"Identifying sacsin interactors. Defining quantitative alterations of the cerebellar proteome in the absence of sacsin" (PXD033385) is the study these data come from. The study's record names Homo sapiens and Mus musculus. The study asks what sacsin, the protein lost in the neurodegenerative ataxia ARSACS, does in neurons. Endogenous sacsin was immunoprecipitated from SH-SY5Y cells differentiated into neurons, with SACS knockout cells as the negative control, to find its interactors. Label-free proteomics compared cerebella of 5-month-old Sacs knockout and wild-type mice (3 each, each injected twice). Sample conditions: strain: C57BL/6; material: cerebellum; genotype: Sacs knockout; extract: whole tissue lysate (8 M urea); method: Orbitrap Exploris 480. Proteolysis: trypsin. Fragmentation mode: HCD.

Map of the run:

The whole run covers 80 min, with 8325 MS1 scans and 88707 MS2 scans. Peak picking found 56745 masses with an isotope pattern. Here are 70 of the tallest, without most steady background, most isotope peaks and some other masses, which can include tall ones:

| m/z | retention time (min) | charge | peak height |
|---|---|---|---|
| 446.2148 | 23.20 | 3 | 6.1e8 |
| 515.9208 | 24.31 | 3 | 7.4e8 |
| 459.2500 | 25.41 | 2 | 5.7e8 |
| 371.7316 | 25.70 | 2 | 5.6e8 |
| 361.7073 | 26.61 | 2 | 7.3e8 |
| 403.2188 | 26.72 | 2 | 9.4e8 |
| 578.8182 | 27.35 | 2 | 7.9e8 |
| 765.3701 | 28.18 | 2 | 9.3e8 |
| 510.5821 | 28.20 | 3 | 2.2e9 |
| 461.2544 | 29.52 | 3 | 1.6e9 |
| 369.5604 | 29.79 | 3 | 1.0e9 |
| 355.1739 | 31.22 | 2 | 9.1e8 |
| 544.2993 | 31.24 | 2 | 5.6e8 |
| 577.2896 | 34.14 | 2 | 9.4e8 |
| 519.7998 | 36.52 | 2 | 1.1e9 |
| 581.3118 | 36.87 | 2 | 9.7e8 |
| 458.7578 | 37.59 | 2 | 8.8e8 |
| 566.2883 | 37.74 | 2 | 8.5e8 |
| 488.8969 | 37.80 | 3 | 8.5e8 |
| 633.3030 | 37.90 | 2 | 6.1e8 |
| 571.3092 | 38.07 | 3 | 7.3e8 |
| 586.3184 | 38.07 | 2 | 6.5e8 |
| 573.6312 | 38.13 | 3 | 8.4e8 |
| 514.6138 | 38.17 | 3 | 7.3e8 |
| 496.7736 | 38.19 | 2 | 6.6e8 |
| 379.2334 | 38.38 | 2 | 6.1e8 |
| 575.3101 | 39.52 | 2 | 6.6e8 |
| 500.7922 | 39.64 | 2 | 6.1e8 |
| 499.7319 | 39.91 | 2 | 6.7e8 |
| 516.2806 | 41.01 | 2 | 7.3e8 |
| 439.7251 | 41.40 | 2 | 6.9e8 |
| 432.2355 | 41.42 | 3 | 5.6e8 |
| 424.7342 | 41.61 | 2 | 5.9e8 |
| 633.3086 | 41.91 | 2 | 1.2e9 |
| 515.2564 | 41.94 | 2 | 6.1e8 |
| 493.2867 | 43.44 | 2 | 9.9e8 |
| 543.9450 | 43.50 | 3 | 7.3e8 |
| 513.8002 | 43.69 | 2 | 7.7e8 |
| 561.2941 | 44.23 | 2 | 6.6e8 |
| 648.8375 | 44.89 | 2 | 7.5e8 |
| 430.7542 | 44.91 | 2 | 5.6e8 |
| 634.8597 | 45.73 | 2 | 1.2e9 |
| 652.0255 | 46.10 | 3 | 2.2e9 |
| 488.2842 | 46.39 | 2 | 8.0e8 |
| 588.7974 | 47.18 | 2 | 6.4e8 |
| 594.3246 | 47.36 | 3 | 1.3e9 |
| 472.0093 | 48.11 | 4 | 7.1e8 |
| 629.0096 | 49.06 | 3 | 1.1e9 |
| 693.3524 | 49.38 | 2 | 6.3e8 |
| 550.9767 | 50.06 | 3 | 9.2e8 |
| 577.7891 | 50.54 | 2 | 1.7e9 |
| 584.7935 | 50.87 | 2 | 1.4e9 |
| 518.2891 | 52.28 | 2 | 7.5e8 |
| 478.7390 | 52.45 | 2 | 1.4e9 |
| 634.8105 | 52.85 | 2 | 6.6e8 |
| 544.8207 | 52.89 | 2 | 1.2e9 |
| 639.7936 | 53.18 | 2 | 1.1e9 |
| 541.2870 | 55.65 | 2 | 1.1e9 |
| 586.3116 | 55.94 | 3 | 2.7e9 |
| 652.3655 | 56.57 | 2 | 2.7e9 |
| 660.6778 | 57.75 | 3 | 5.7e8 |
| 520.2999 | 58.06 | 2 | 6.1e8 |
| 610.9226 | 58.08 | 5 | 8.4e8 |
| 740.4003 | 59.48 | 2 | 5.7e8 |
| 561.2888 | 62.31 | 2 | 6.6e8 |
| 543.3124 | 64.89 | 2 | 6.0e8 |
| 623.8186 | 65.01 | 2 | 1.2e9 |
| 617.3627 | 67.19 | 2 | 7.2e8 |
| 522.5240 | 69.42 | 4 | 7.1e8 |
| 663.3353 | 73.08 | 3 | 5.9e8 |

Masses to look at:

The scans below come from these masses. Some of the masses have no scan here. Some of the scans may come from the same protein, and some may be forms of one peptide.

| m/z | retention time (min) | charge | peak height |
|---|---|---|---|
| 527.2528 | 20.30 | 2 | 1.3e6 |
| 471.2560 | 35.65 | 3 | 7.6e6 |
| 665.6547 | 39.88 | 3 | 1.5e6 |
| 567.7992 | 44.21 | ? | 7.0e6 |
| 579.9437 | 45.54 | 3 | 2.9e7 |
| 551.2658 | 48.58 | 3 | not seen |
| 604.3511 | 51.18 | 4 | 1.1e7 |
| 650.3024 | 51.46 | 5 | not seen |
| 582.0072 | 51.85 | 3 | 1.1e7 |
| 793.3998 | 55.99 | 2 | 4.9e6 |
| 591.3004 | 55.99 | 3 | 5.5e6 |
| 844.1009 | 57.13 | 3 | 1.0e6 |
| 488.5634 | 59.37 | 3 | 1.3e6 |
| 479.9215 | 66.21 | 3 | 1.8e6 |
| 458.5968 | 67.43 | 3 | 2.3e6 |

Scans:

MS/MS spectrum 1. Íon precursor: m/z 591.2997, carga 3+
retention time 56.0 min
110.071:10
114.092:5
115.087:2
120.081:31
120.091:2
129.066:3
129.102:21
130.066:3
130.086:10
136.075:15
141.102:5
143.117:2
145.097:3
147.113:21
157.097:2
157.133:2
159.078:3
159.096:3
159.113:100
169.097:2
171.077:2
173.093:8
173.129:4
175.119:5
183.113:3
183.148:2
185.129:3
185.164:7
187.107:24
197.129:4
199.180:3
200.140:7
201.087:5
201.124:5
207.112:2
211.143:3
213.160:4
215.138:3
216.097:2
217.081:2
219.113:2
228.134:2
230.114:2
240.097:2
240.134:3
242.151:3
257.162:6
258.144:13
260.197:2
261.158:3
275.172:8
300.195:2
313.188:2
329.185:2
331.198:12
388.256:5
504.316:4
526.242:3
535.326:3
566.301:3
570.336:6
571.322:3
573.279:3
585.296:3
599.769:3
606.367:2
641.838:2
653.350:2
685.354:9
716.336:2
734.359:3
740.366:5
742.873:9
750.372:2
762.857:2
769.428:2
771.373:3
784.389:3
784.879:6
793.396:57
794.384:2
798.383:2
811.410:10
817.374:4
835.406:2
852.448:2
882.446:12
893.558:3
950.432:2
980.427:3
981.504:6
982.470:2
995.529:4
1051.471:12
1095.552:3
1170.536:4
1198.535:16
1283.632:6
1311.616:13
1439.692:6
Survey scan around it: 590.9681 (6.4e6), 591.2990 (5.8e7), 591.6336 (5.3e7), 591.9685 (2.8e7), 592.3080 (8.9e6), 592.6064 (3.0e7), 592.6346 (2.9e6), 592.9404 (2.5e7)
Ranked matches:
  SVTDSIRDEYAFLQK (confident, 99%)
Source protein: Dynamin-1-like protein (Dnm1l, Q8K1M6)
Fragment ions:
120.081	F immonium
129.102	y1-H2O
130.086	y1-NH3
136.075	Y immonium
147.113	y1
159.113	a2
169.097	b2-H2O
173.129	internal-VT-CO
183.113	internal-VT-H2O
187.107	b2
201.124	internal-VT
217.081	internal-TD
219.113	internal-AF
242.151	internal-LQ
257.162	y2-H2O
258.144	y2-NH3
261.158	internal-FL
275.172	y2
388.256	y3
535.326	y4
585.296	y9++
606.367	y5
641.838	y10++
685.354	y11++
734.359	y12-NH3++
740.366	b13-H2O++
742.873	y12++
769.428	y6
784.389	y13-H2O++
784.879	y13-NH3++
793.396	y13++

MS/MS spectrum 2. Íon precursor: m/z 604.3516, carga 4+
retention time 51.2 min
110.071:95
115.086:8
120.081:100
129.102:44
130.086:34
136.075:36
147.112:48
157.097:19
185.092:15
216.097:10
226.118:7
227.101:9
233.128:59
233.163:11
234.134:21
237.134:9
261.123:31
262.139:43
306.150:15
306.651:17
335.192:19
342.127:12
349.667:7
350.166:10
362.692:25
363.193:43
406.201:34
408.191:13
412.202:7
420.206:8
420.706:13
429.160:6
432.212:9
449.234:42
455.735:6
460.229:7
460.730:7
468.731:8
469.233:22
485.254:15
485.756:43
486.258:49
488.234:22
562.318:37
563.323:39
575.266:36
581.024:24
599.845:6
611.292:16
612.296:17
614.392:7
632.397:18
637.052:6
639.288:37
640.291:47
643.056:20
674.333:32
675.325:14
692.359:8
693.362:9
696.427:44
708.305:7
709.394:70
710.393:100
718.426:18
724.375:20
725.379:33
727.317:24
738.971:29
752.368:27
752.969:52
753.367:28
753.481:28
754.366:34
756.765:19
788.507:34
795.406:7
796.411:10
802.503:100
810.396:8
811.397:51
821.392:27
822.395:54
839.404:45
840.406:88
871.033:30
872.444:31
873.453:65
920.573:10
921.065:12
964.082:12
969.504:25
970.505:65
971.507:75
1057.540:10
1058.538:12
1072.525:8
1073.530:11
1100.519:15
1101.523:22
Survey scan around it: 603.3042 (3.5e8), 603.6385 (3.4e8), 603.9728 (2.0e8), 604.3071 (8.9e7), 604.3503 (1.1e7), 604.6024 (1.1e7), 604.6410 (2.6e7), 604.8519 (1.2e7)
Ranked matches:
  GTGVVTRRPLILQLVHVSPEDK (fairly confident, 90%)
Source protein: Dynamin-1-like protein (Dnm1l, Q8K1M6)
Fragment ions:
110.071	H immonium
129.102	y1-H2O
130.086	y1-NH3
147.112	y1
216.097	b3
262.139	y2
342.127	internal-PED
406.201	y7++
429.160	internal-SPED
455.735	y8++
488.234	y4
575.266	y5
581.024	b16+++
599.845	precursor-H2O++++
632.397	b12++
643.056	b18+++
674.333	y6
696.427	b13++
718.426	b20+++
752.969	b14++
756.765	b21+++
802.503	b15++
811.397	y7
871.033	b16++
920.573	b17++
964.082	b18++
Probably mixed in: FDRGYISPYFINTSK/3 at m/z 603.30, with y3 335.192, y4 449.234, y5 562.318, b5 639.288, b6 752.368, b7 839.404, y7 872.444, y8 969.504

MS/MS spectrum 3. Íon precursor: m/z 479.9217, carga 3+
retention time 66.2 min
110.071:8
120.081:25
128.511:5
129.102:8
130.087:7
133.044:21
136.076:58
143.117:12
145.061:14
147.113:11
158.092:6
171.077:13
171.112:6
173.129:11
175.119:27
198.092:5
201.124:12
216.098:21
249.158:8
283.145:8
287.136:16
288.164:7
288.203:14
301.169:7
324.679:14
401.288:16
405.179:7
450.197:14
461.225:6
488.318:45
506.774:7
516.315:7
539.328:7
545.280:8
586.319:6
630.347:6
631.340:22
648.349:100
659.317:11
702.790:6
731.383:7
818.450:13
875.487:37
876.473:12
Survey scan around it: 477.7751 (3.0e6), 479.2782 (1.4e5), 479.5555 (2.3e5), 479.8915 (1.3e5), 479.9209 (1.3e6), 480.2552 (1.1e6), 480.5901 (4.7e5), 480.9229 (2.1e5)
Ranked matches:
  SGAAYIGGIC(cam)SLLR (confident, 99%)
Source protein: Disintegrin and metalloproteinase domain-containing protein 22 (Adam22, Q9R1V6)
Fragment ions:
133.044	C(cam) immonium
136.076	Y immonium
143.117	internal-IG-CO
145.061	b2
158.092	y1-NH3
171.112	internal-IG
173.129	internal-SL-CO
175.119	y1
201.124	internal-SL
216.098	b3
287.136	b4
288.203	y2
324.679	y5++
401.288	y3
450.197	b5
488.318	y4
545.280	b6-H2O
630.347	y5-H2O
648.349	y5
659.317	b8-H2O
818.450	y7
875.487	y8

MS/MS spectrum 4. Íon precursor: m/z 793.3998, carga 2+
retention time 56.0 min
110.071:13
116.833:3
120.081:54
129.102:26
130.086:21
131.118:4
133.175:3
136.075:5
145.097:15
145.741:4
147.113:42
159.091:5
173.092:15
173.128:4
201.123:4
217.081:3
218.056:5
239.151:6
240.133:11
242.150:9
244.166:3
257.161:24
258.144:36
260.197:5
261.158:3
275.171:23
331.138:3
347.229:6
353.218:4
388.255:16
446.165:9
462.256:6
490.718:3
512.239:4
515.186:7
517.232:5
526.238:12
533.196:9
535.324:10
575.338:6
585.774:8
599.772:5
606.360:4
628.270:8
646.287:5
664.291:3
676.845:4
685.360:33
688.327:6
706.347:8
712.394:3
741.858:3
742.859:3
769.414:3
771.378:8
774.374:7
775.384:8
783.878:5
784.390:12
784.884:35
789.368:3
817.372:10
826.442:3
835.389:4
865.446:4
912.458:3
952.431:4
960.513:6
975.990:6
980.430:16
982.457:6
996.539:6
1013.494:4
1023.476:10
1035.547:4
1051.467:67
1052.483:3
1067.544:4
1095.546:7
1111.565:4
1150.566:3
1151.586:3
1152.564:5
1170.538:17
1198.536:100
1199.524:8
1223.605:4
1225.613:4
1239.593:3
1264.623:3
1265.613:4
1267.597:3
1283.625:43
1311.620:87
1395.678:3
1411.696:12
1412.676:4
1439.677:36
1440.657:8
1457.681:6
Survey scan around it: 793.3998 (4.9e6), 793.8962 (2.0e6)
Compared with scan 1, the neutral mass is about 186.09 Da lighter. Shared peaks include scan 1's y1, y2, y3, y4, y5 and y11++.
Ranked matches:
  TDSIRDEYAFLQK (fairly confident, 90%)
Source protein: Dynamin-1-like protein (Dnm1l, Q8K1M6)
Fragment ions:
120.081	F immonium
129.102	y1-H2O
130.086	y1-NH3
136.075	Y immonium
147.113	y1
173.128	internal-SI-CO
201.123	internal-SI
217.081	b2
242.150	internal-LQ
257.161	y2-H2O
258.144	y2-NH3
261.158	internal-FL
275.171	y2
388.255	y3
490.718	b8++
517.232	b9-H2O++
526.238	b9++
535.324	y4
599.772	b10++
606.360	y5
676.845	y11-NH3++
685.360	y11++
688.327	b6
784.390	precursor-H2O++
784.884	precursor-NH3++
789.368	a7
817.372	b7
952.431	a8
980.430	b8
1013.494	y8
1023.476	a9
1051.467	b9
1151.586	y9-H2O
1152.564	y9-NH3
1170.538	a10
1198.536	b10
1283.625	a11
1311.620	b11
1439.677	b12

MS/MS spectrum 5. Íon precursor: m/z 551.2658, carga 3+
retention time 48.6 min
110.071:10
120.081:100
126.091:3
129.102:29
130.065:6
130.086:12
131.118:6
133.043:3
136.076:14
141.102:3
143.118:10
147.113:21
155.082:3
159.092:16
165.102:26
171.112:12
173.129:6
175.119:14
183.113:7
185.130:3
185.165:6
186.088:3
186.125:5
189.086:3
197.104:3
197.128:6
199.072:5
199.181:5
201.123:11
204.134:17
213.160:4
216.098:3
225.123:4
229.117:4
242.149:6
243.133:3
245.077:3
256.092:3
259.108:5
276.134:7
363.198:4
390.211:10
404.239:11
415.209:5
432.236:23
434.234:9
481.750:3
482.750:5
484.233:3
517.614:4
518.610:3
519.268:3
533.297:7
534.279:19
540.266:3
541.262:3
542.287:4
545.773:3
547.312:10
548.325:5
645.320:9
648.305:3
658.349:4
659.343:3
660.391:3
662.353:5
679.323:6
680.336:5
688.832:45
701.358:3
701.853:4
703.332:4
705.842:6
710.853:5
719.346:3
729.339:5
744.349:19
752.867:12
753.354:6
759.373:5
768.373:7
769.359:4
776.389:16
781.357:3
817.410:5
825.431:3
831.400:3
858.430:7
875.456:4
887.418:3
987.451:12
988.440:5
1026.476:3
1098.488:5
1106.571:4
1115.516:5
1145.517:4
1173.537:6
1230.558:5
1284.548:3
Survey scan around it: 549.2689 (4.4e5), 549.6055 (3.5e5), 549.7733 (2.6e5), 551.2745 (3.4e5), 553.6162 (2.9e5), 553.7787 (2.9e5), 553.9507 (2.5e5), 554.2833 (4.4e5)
Ranked matches:
  FQSWRVEAEEWGK (confident, 99%)
Source protein: a variant or close relative of Dynamin-1-like protein (Dnm1l, Q8K1M6)
Fragment ions:
120.081	F immonium
129.102	y1-H2O
130.086	y1-NH3
147.113	y1
159.092	W immonium
186.125	y2-H2O
204.134	y2
259.108	b2-NH3
276.134	b2
390.211	y3
645.320	y10++
648.305	y5
688.832	y11++
719.346	y6
744.349	b12-H2O++
752.867	y12++
753.354	b12++
987.451	b8-NH3
1115.516	b9-H2O

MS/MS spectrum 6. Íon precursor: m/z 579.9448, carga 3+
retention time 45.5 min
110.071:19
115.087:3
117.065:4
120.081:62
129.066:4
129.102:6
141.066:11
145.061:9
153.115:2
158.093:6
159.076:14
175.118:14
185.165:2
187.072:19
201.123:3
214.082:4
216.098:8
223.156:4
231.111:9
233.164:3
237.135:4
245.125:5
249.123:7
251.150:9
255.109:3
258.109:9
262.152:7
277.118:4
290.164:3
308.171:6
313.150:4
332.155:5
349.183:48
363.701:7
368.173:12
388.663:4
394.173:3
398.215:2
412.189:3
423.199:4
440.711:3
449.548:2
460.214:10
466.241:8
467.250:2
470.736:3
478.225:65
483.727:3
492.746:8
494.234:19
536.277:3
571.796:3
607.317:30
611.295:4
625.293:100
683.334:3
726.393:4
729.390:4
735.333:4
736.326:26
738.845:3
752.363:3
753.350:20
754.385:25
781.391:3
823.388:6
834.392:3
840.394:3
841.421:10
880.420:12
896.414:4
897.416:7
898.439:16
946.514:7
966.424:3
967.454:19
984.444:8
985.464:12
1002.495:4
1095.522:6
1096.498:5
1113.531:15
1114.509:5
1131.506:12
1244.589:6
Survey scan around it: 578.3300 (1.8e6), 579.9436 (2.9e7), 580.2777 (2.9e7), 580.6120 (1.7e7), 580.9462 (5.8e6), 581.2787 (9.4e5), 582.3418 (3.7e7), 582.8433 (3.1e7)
Ranked matches:
  ADAVHLFSGSQFESSR (confident, 99%)
Source protein: Disintegrin and metalloproteinase domain-containing protein 22 (Adam22, Q9R1V6)
Fragment ions:
110.071	H immonium
117.065	internal-SG-CO
120.081	F immonium
145.061	internal-SG
158.093	y1-NH3
159.076	a2
175.118	y1
187.072	b2
216.098	internal-SQ
223.156	internal-HL-CO
237.135	internal-VH
245.125	y2-NH3
249.123	internal-FE-CO
251.150	internal-HL
258.109	b3
262.152	y2
277.118	internal-FE
308.171	internal-AVH
313.150	y5++
332.155	y3-NH3
349.183	y3
368.173	y6-H2O++
398.215	internal-HLF
412.189	y7-NH3++
423.199	internal-DAVH
440.711	b9-H2O++
460.214	y4-H2O
466.241	a5
478.225	y4
494.234	b5
607.317	b6
625.293	y5
726.393	a7
735.333	y6-H2O
736.326	y6-NH3
738.845	b14++
753.350	y6
754.385	b7
840.394	y7
841.421	b8
880.420	b9-H2O
897.416	y8
898.439	b9
966.424	y9-H2O
967.454	b10-H2O
984.444	y9
985.464	b10
1095.522	b11-H2O
1096.498	b11-NH3
1113.531	b11
1131.506	y10
1244.589	y11

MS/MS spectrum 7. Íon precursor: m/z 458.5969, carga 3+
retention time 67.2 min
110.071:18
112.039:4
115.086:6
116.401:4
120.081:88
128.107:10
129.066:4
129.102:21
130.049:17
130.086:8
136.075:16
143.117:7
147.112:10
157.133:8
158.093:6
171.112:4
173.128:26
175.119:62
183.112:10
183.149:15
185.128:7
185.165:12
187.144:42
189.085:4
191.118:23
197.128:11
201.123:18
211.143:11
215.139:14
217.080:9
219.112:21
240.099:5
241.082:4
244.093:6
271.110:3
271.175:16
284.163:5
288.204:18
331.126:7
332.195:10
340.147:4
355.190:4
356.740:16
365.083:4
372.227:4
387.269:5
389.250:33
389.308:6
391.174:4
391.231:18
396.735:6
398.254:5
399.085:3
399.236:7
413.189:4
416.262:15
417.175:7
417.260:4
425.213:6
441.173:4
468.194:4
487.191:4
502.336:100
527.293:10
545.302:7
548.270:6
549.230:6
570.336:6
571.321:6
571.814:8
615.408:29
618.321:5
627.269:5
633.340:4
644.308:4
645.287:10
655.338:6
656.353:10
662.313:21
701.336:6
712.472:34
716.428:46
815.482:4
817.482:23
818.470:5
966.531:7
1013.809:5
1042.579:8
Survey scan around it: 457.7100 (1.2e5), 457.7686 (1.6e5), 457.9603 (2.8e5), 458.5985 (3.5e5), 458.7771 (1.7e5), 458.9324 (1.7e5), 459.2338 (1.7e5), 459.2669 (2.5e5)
Ranked matches:
  FAISENPLITLR (confident, 99%)
Source protein: Disintegrin and metalloproteinase domain-containing protein 22 (Adam22, Q9R1V6)
Fragment ions:
120.081	F immonium
157.133	internal-AI-CO
158.093	y1-NH3
173.128	internal-IS-CO
175.119	y1
183.112	internal-IS-H2O
183.149	internal-PL-CO
185.128	internal-AI
187.144	internal-IT-CO
189.085	internal-SE-CO
191.118	a2
197.128	internal-IT-H2O
201.123	internal-IS
211.143	internal-PL
215.139	internal-IT
217.080	internal-SE
219.112	b2
244.093	internal-EN
271.175	y2-NH3
288.204	y2
331.126	internal-SEN
332.195	b3
356.740	y6++
372.227	y3-NH3
389.250	y3
502.336	y4
548.270	b5
615.408	y5
644.308	b6-H2O
645.287	b6-NH3
662.313	b6
712.472	y6
1042.579	y9

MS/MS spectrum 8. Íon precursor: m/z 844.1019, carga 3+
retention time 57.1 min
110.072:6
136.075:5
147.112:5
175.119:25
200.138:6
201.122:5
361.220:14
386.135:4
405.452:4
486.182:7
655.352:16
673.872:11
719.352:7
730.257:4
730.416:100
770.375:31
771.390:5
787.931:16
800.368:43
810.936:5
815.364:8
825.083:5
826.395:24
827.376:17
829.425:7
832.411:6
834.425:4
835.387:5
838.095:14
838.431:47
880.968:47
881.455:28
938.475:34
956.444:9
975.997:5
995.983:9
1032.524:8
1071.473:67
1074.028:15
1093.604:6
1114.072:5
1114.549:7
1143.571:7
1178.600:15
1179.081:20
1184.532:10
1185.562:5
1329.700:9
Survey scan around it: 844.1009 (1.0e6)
Ranked matches:
  NLRGVDDGEDIPRETLIGIYER (confident, 99%)
Source protein: IQ motif and SEC7 domain-containing protein 1 (Iqsec1, Q8R0S2)
Fragment ions:
136.075	Y immonium
175.119	y1
200.138	a2
655.352	b6
673.872	y11++
719.352	b13++
730.416	y12++
770.375	b7
787.931	y13++
838.095	precursor-H2O+++
838.431	precursor-NH3+++
880.968	y15++
938.475	y16++
956.444	b9
975.997	b18++
995.983	y17++
1032.524	b19++
1071.473	b10
1074.028	y19++
1093.604	y9
1114.072	b20++
1143.571	y20-NH3++
1178.600	b21++
1184.532	b11
1329.700	y11-NH3

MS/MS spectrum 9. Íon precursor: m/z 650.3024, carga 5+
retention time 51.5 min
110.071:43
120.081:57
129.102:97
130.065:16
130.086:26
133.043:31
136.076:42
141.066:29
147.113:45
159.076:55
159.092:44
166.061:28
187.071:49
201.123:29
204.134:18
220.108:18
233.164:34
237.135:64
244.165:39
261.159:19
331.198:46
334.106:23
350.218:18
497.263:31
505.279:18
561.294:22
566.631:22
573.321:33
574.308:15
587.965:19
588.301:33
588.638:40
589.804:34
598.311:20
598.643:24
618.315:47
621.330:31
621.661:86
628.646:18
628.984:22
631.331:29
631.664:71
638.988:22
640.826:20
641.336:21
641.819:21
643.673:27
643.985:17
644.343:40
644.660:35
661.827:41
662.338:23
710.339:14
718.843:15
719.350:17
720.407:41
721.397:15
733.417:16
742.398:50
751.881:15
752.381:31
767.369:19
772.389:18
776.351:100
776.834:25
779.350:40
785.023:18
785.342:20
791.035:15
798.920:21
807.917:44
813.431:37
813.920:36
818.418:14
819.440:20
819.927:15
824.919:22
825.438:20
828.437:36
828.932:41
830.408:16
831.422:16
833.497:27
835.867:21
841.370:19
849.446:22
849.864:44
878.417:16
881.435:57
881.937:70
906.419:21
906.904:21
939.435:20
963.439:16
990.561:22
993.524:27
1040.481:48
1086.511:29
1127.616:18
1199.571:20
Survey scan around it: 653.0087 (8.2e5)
Ranked matches:
  KFTQC(cam)NVEEYHDFLNSGGGAC(cam)LFNKPSK (confident, 99%)
Source protein: Disintegrin and metalloproteinase domain-containing protein 22 (Adam22, Q9R1V6)
Fragment ions:
110.071	H immonium
120.081	F immonium
129.102	y1-H2O
130.086	y1-NH3
133.043	C(cam) immonium
136.076	Y immonium
147.113	y1
331.198	y3
497.263	y8++
505.279	b4
561.294	y10++
589.804	y11++
618.315	y12++
661.827	y13++
710.339	y14-NH3++
718.843	y14++
719.350	y14++ isotope
720.407	y6
779.350	b6
833.497	y7
849.864	b13++
878.417	b7
906.419	b14++
963.439	b15++
993.524	y8
1040.481	y27+++

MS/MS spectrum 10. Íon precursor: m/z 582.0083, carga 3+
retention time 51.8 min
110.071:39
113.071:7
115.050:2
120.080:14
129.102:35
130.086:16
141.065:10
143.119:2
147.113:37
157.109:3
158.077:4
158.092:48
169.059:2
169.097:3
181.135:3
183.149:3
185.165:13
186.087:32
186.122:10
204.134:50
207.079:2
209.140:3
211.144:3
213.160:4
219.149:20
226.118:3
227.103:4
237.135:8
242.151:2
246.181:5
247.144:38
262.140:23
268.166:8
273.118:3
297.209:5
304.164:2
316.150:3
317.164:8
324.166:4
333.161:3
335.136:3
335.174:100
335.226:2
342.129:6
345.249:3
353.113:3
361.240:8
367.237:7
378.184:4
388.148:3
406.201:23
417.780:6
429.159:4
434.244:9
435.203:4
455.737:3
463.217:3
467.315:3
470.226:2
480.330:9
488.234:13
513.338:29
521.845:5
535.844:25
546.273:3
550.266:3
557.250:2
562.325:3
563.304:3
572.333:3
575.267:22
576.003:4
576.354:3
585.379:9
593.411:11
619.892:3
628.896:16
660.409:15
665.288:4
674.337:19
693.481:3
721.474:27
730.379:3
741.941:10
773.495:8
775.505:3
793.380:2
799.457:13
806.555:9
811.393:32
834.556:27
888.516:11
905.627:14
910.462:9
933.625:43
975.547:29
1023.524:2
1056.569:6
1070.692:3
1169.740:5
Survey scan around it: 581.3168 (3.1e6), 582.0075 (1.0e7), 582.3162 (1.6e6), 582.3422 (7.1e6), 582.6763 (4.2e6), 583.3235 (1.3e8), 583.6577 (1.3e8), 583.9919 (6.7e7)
Compared with scan 2, the neutral mass is about 670.37 Da lighter. Recurring here: that scan's y1, y2, y4, y5, y6, y7, y7++ and y8++. Moved by the same mass, divided by the ion's charge: that scan's b12++ to 297.209 (b5++ here), b13++ to 361.240 (b6++ here), b14++ to 417.780 (b7++ here), b15++ to 467.315 (b8++ here), b16++ to 535.844 (b9++ here).
Ranked matches:
  RPLILQLVHVSPEDK (confident, 99%)
Source protein: Dynamin-1-like protein (Dnm1l, Q8K1M6)
Fragment ions:
110.071	H immonium
129.102	y1-H2O
130.086	y1-NH3
147.113	y1
183.149	internal-PL-CO
185.165	internal-LV-CO
211.144	internal-PL
213.160	internal-LV
227.103	internal-PE
237.135	b2-NH3
242.151	internal-LQ
262.140	y2
297.209	b5++
324.166	internal-HVS
342.129	internal-PED
361.240	b6++
406.201	y7++
417.780	b7++
429.159	internal-SPED
455.737	y8++
467.315	b8++
470.226	y4-H2O
480.330	b4
488.234	y4
535.844	b9++
557.250	y5-H2O
575.267	y5
576.003	precursor-H2O+++
585.379	b10++
593.411	b5
619.892	b11-H2O++
628.896	b11++
674.337	y6
693.481	a6
721.474	b6
741.941	b13++
793.380	y7-H2O
799.457	b14++
806.555	a7
811.393	y7
834.556	b7
905.627	a8
910.462	y8
933.625	b8
1070.692	b9
1169.740	b10
Probably mixed in: NASDLFPAVVK/2 at m/z 580.81, with b2 186.087, y2 246.181, b3 273.118, y3 345.249, b4 388.148, y5 513.338, y6 660.409, y7 773.495, y8 888.516, y9 975.547

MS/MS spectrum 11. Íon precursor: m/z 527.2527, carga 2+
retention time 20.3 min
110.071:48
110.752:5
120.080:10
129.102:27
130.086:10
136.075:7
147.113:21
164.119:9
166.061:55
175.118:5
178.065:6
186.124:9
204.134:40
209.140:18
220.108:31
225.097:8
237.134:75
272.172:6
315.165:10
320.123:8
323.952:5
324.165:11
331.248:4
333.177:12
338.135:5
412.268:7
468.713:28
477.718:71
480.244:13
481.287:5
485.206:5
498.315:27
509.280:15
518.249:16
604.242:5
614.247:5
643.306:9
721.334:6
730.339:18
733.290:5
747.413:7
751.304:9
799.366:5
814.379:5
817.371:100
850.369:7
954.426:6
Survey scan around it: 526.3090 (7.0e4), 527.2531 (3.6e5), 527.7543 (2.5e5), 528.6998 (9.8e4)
Ranked matches:
  VHSSYFEGK (confident, 99%)
Source protein: IQ motif and SEC7 domain-containing protein 1 (Iqsec1, Q8R0S2)
Fragment ions:
110.071	H immonium
120.080	F immonium
129.102	y1-H2O
130.086	y1-NH3
136.075	Y immonium
147.113	y1
186.124	y2-H2O
204.134	y2
209.140	a2
225.097	internal-HS
237.134	b2
315.165	y3-H2O
320.123	internal-SSY-H2O
324.165	b3
333.177	y3
338.135	internal-SSY
468.713	y8-H2O++
477.718	y8++
480.244	y4
518.249	precursor-H2O++
643.306	y5
721.334	b6
730.339	y6
799.366	y7-H2O
817.371	y7
850.369	b7
954.426	y8

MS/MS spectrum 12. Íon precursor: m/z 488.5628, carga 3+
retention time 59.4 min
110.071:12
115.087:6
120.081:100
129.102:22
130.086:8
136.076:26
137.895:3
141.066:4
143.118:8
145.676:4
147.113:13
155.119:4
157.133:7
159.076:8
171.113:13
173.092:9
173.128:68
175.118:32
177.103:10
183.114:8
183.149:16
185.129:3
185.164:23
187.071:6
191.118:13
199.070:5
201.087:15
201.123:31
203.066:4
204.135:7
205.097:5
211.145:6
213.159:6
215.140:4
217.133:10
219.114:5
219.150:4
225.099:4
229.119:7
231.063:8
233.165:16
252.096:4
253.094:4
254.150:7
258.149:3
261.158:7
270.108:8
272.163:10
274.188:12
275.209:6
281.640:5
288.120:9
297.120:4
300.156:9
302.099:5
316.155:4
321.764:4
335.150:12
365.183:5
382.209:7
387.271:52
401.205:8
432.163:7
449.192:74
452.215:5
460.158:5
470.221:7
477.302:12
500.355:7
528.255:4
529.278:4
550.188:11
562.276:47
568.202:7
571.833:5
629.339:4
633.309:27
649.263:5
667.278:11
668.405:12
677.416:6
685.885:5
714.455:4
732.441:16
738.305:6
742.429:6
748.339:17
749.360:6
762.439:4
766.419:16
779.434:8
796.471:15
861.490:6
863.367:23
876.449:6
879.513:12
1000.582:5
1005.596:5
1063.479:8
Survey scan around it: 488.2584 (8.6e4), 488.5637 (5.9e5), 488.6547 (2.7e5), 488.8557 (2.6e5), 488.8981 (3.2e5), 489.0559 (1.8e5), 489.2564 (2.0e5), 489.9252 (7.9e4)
Ranked matches:
  SLAESIDDALNC(cam)R (confident, 99%)
Source protein: IQ motif and SEC7 domain-containing protein 1 (Iqsec1, Q8R0S2)
Fragment ions:
173.128	a2
175.118	y1
183.114	b2-H2O
201.123	b2
225.099	y3++
254.150	b3-H2O
270.108	internal-AES-H2O
272.163	b3
281.640	y4++
288.120	internal-AES
300.156	internal-DAL
302.099	internal-DDA
335.150	y2
401.205	b4
432.163	y3-NH3
449.192	y3
470.221	b5-H2O
562.276	y4
633.309	y5
748.339	y6
863.367	y7
1063.479	y9

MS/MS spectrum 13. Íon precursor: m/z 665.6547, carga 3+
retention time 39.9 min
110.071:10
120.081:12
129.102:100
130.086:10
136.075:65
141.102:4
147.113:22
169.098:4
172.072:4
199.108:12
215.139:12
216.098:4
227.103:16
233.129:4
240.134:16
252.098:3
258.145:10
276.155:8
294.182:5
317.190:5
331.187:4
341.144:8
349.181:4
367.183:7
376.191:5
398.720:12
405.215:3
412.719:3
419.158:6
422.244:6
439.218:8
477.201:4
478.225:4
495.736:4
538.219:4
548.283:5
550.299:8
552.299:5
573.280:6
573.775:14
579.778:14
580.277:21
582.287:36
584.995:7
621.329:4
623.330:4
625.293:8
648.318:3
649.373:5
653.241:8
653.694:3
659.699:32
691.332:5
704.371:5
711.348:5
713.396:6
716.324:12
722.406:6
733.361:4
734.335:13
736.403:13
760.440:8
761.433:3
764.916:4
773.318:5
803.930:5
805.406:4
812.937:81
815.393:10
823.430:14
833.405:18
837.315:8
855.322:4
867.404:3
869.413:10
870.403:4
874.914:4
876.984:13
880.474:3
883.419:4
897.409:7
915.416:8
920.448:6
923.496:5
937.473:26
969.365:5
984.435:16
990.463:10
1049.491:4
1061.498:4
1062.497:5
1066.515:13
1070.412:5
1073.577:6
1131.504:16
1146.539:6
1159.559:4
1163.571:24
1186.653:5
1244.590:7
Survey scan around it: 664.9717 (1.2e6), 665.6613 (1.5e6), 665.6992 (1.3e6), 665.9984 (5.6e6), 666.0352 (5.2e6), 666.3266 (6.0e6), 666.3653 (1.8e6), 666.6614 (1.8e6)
Compared with scan 6, this peptide measures about 257.13 Da heavier. The peaks in common include scan 6's y3, y4, y5, y8, y9, y10 and y11. Moved by the same mass, divided by the ion's charge: scan 6's b14++ to 867.404 (b16++ here).
Ranked matches:
  EKADAVHLFSGSQFESSR (confident, 99%)
Source protein: Disintegrin and metalloproteinase domain-containing protein 22 (Adam22, Q9R1V6)
Fragment ions:
110.071	H immonium
120.081	F immonium
240.134	b2-H2O
258.145	b2
349.181	y3
367.183	b7-H2O++
376.191	b7++
478.225	y4
625.293	y5
691.332	y12++
733.361	b7-H2O
867.404	b16++
869.413	y16++
897.409	y8
984.435	y9
1131.504	y10
1244.590	y11

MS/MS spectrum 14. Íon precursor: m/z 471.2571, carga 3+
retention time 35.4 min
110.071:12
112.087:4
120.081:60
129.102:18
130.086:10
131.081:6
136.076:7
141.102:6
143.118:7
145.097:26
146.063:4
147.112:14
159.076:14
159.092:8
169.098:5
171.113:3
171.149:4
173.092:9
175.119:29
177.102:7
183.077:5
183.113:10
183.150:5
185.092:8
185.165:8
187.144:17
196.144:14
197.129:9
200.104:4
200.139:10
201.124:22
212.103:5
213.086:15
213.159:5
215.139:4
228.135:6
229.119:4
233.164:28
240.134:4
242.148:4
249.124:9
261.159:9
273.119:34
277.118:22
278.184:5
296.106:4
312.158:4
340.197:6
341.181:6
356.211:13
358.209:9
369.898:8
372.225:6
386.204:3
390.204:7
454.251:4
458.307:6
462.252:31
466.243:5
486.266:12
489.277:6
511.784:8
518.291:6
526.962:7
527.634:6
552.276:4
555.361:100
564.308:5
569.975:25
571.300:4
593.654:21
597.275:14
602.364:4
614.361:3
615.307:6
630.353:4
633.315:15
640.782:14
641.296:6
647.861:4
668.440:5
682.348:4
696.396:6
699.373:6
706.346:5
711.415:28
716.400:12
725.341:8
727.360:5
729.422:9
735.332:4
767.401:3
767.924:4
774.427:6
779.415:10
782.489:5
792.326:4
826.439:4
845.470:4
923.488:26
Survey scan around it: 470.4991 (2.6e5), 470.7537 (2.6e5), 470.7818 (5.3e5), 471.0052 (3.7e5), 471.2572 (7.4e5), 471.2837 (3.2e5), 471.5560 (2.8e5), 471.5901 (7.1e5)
Ranked matches:
  LFEVPDPNKPQK (confident, 99%)
Source protein: IQ motif and SEC7 domain-containing protein 1 (Iqsec1, Q8R0S2)
Fragment ions:
120.081	F immonium
129.102	y1-H2O
130.086	y1-NH3
147.112	y1
233.164	a2
242.148	y4-NH3++
261.159	b2
340.197	internal-PNK
356.211	y6++
372.225	y3
390.204	b3
462.252	y8++
489.277	b4
511.784	y9++
552.276	internal-PDPNK
614.361	y5
711.415	y6
826.439	y7
923.488	y8
Probably mixed in: TGNIPALVR/2 at m/z 470.78, with b2 159.076, y1 175.119, b3 273.119, b4 386.204, y4 458.307, y5 555.361, y6 668.440, y7 782.489

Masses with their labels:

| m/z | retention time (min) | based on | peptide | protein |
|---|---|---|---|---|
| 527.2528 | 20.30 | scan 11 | VHSSYFEGK | Iqsec1 |
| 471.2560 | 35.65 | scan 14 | LFEVPDPNKPQK | Iqsec1 |
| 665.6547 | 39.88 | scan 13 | EKADAVHLFSGSQFESSR | Adam22 |
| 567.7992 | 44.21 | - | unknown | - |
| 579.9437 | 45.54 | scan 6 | ADAVHLFSGSQFESSR | Adam22 |
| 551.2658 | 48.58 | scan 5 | FQSWRVEAEEWGK | a variant or close relative of Dnm1l |
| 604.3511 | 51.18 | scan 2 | GTGVVTRRPLILQLVHVSPEDK | Dnm1l |
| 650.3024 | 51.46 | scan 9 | KFTQC(cam)NVEEYHDFLNSGGGAC(cam)LFNKPSK | Adam22 |
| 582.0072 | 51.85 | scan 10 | RPLILQLVHVSPEDK | Dnm1l |
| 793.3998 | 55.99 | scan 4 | TDSIRDEYAFLQK | Dnm1l |
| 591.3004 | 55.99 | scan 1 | SVTDSIRDEYAFLQK | Dnm1l |
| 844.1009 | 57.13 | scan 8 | NLRGVDDGEDIPRETLIGIYER | Iqsec1 |
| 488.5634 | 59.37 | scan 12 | SLAESIDDALNC(cam)R | Iqsec1 |
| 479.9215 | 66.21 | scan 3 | SGAAYIGGIC(cam)SLLR | Adam22 |
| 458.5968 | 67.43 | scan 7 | FAISENPLITLR | Adam22 |

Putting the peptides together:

- Scans 1, 2, 4, 5 and 10: 5 peptides of Dynamin-1-like protein (Dnm1l, Q8K1M6) or of its close relatives.
- Scans 3, 6, 7, 9 and 13: 5 peptides of Disintegrin and metalloproteinase domain-containing protein 22 (Adam22, Q9R1V6). These scans cover residues 297-308, 320-351 and 411-438 of its 904 residues.
- Scans 8, 11, 12 and 14: 4 peptides of IQ motif and SEC7 domain-containing protein 1 (Iqsec1, Q8R0S2). These scans cover residues 186-194, 247-259, 683-704 and 757-768 of its 961 residues.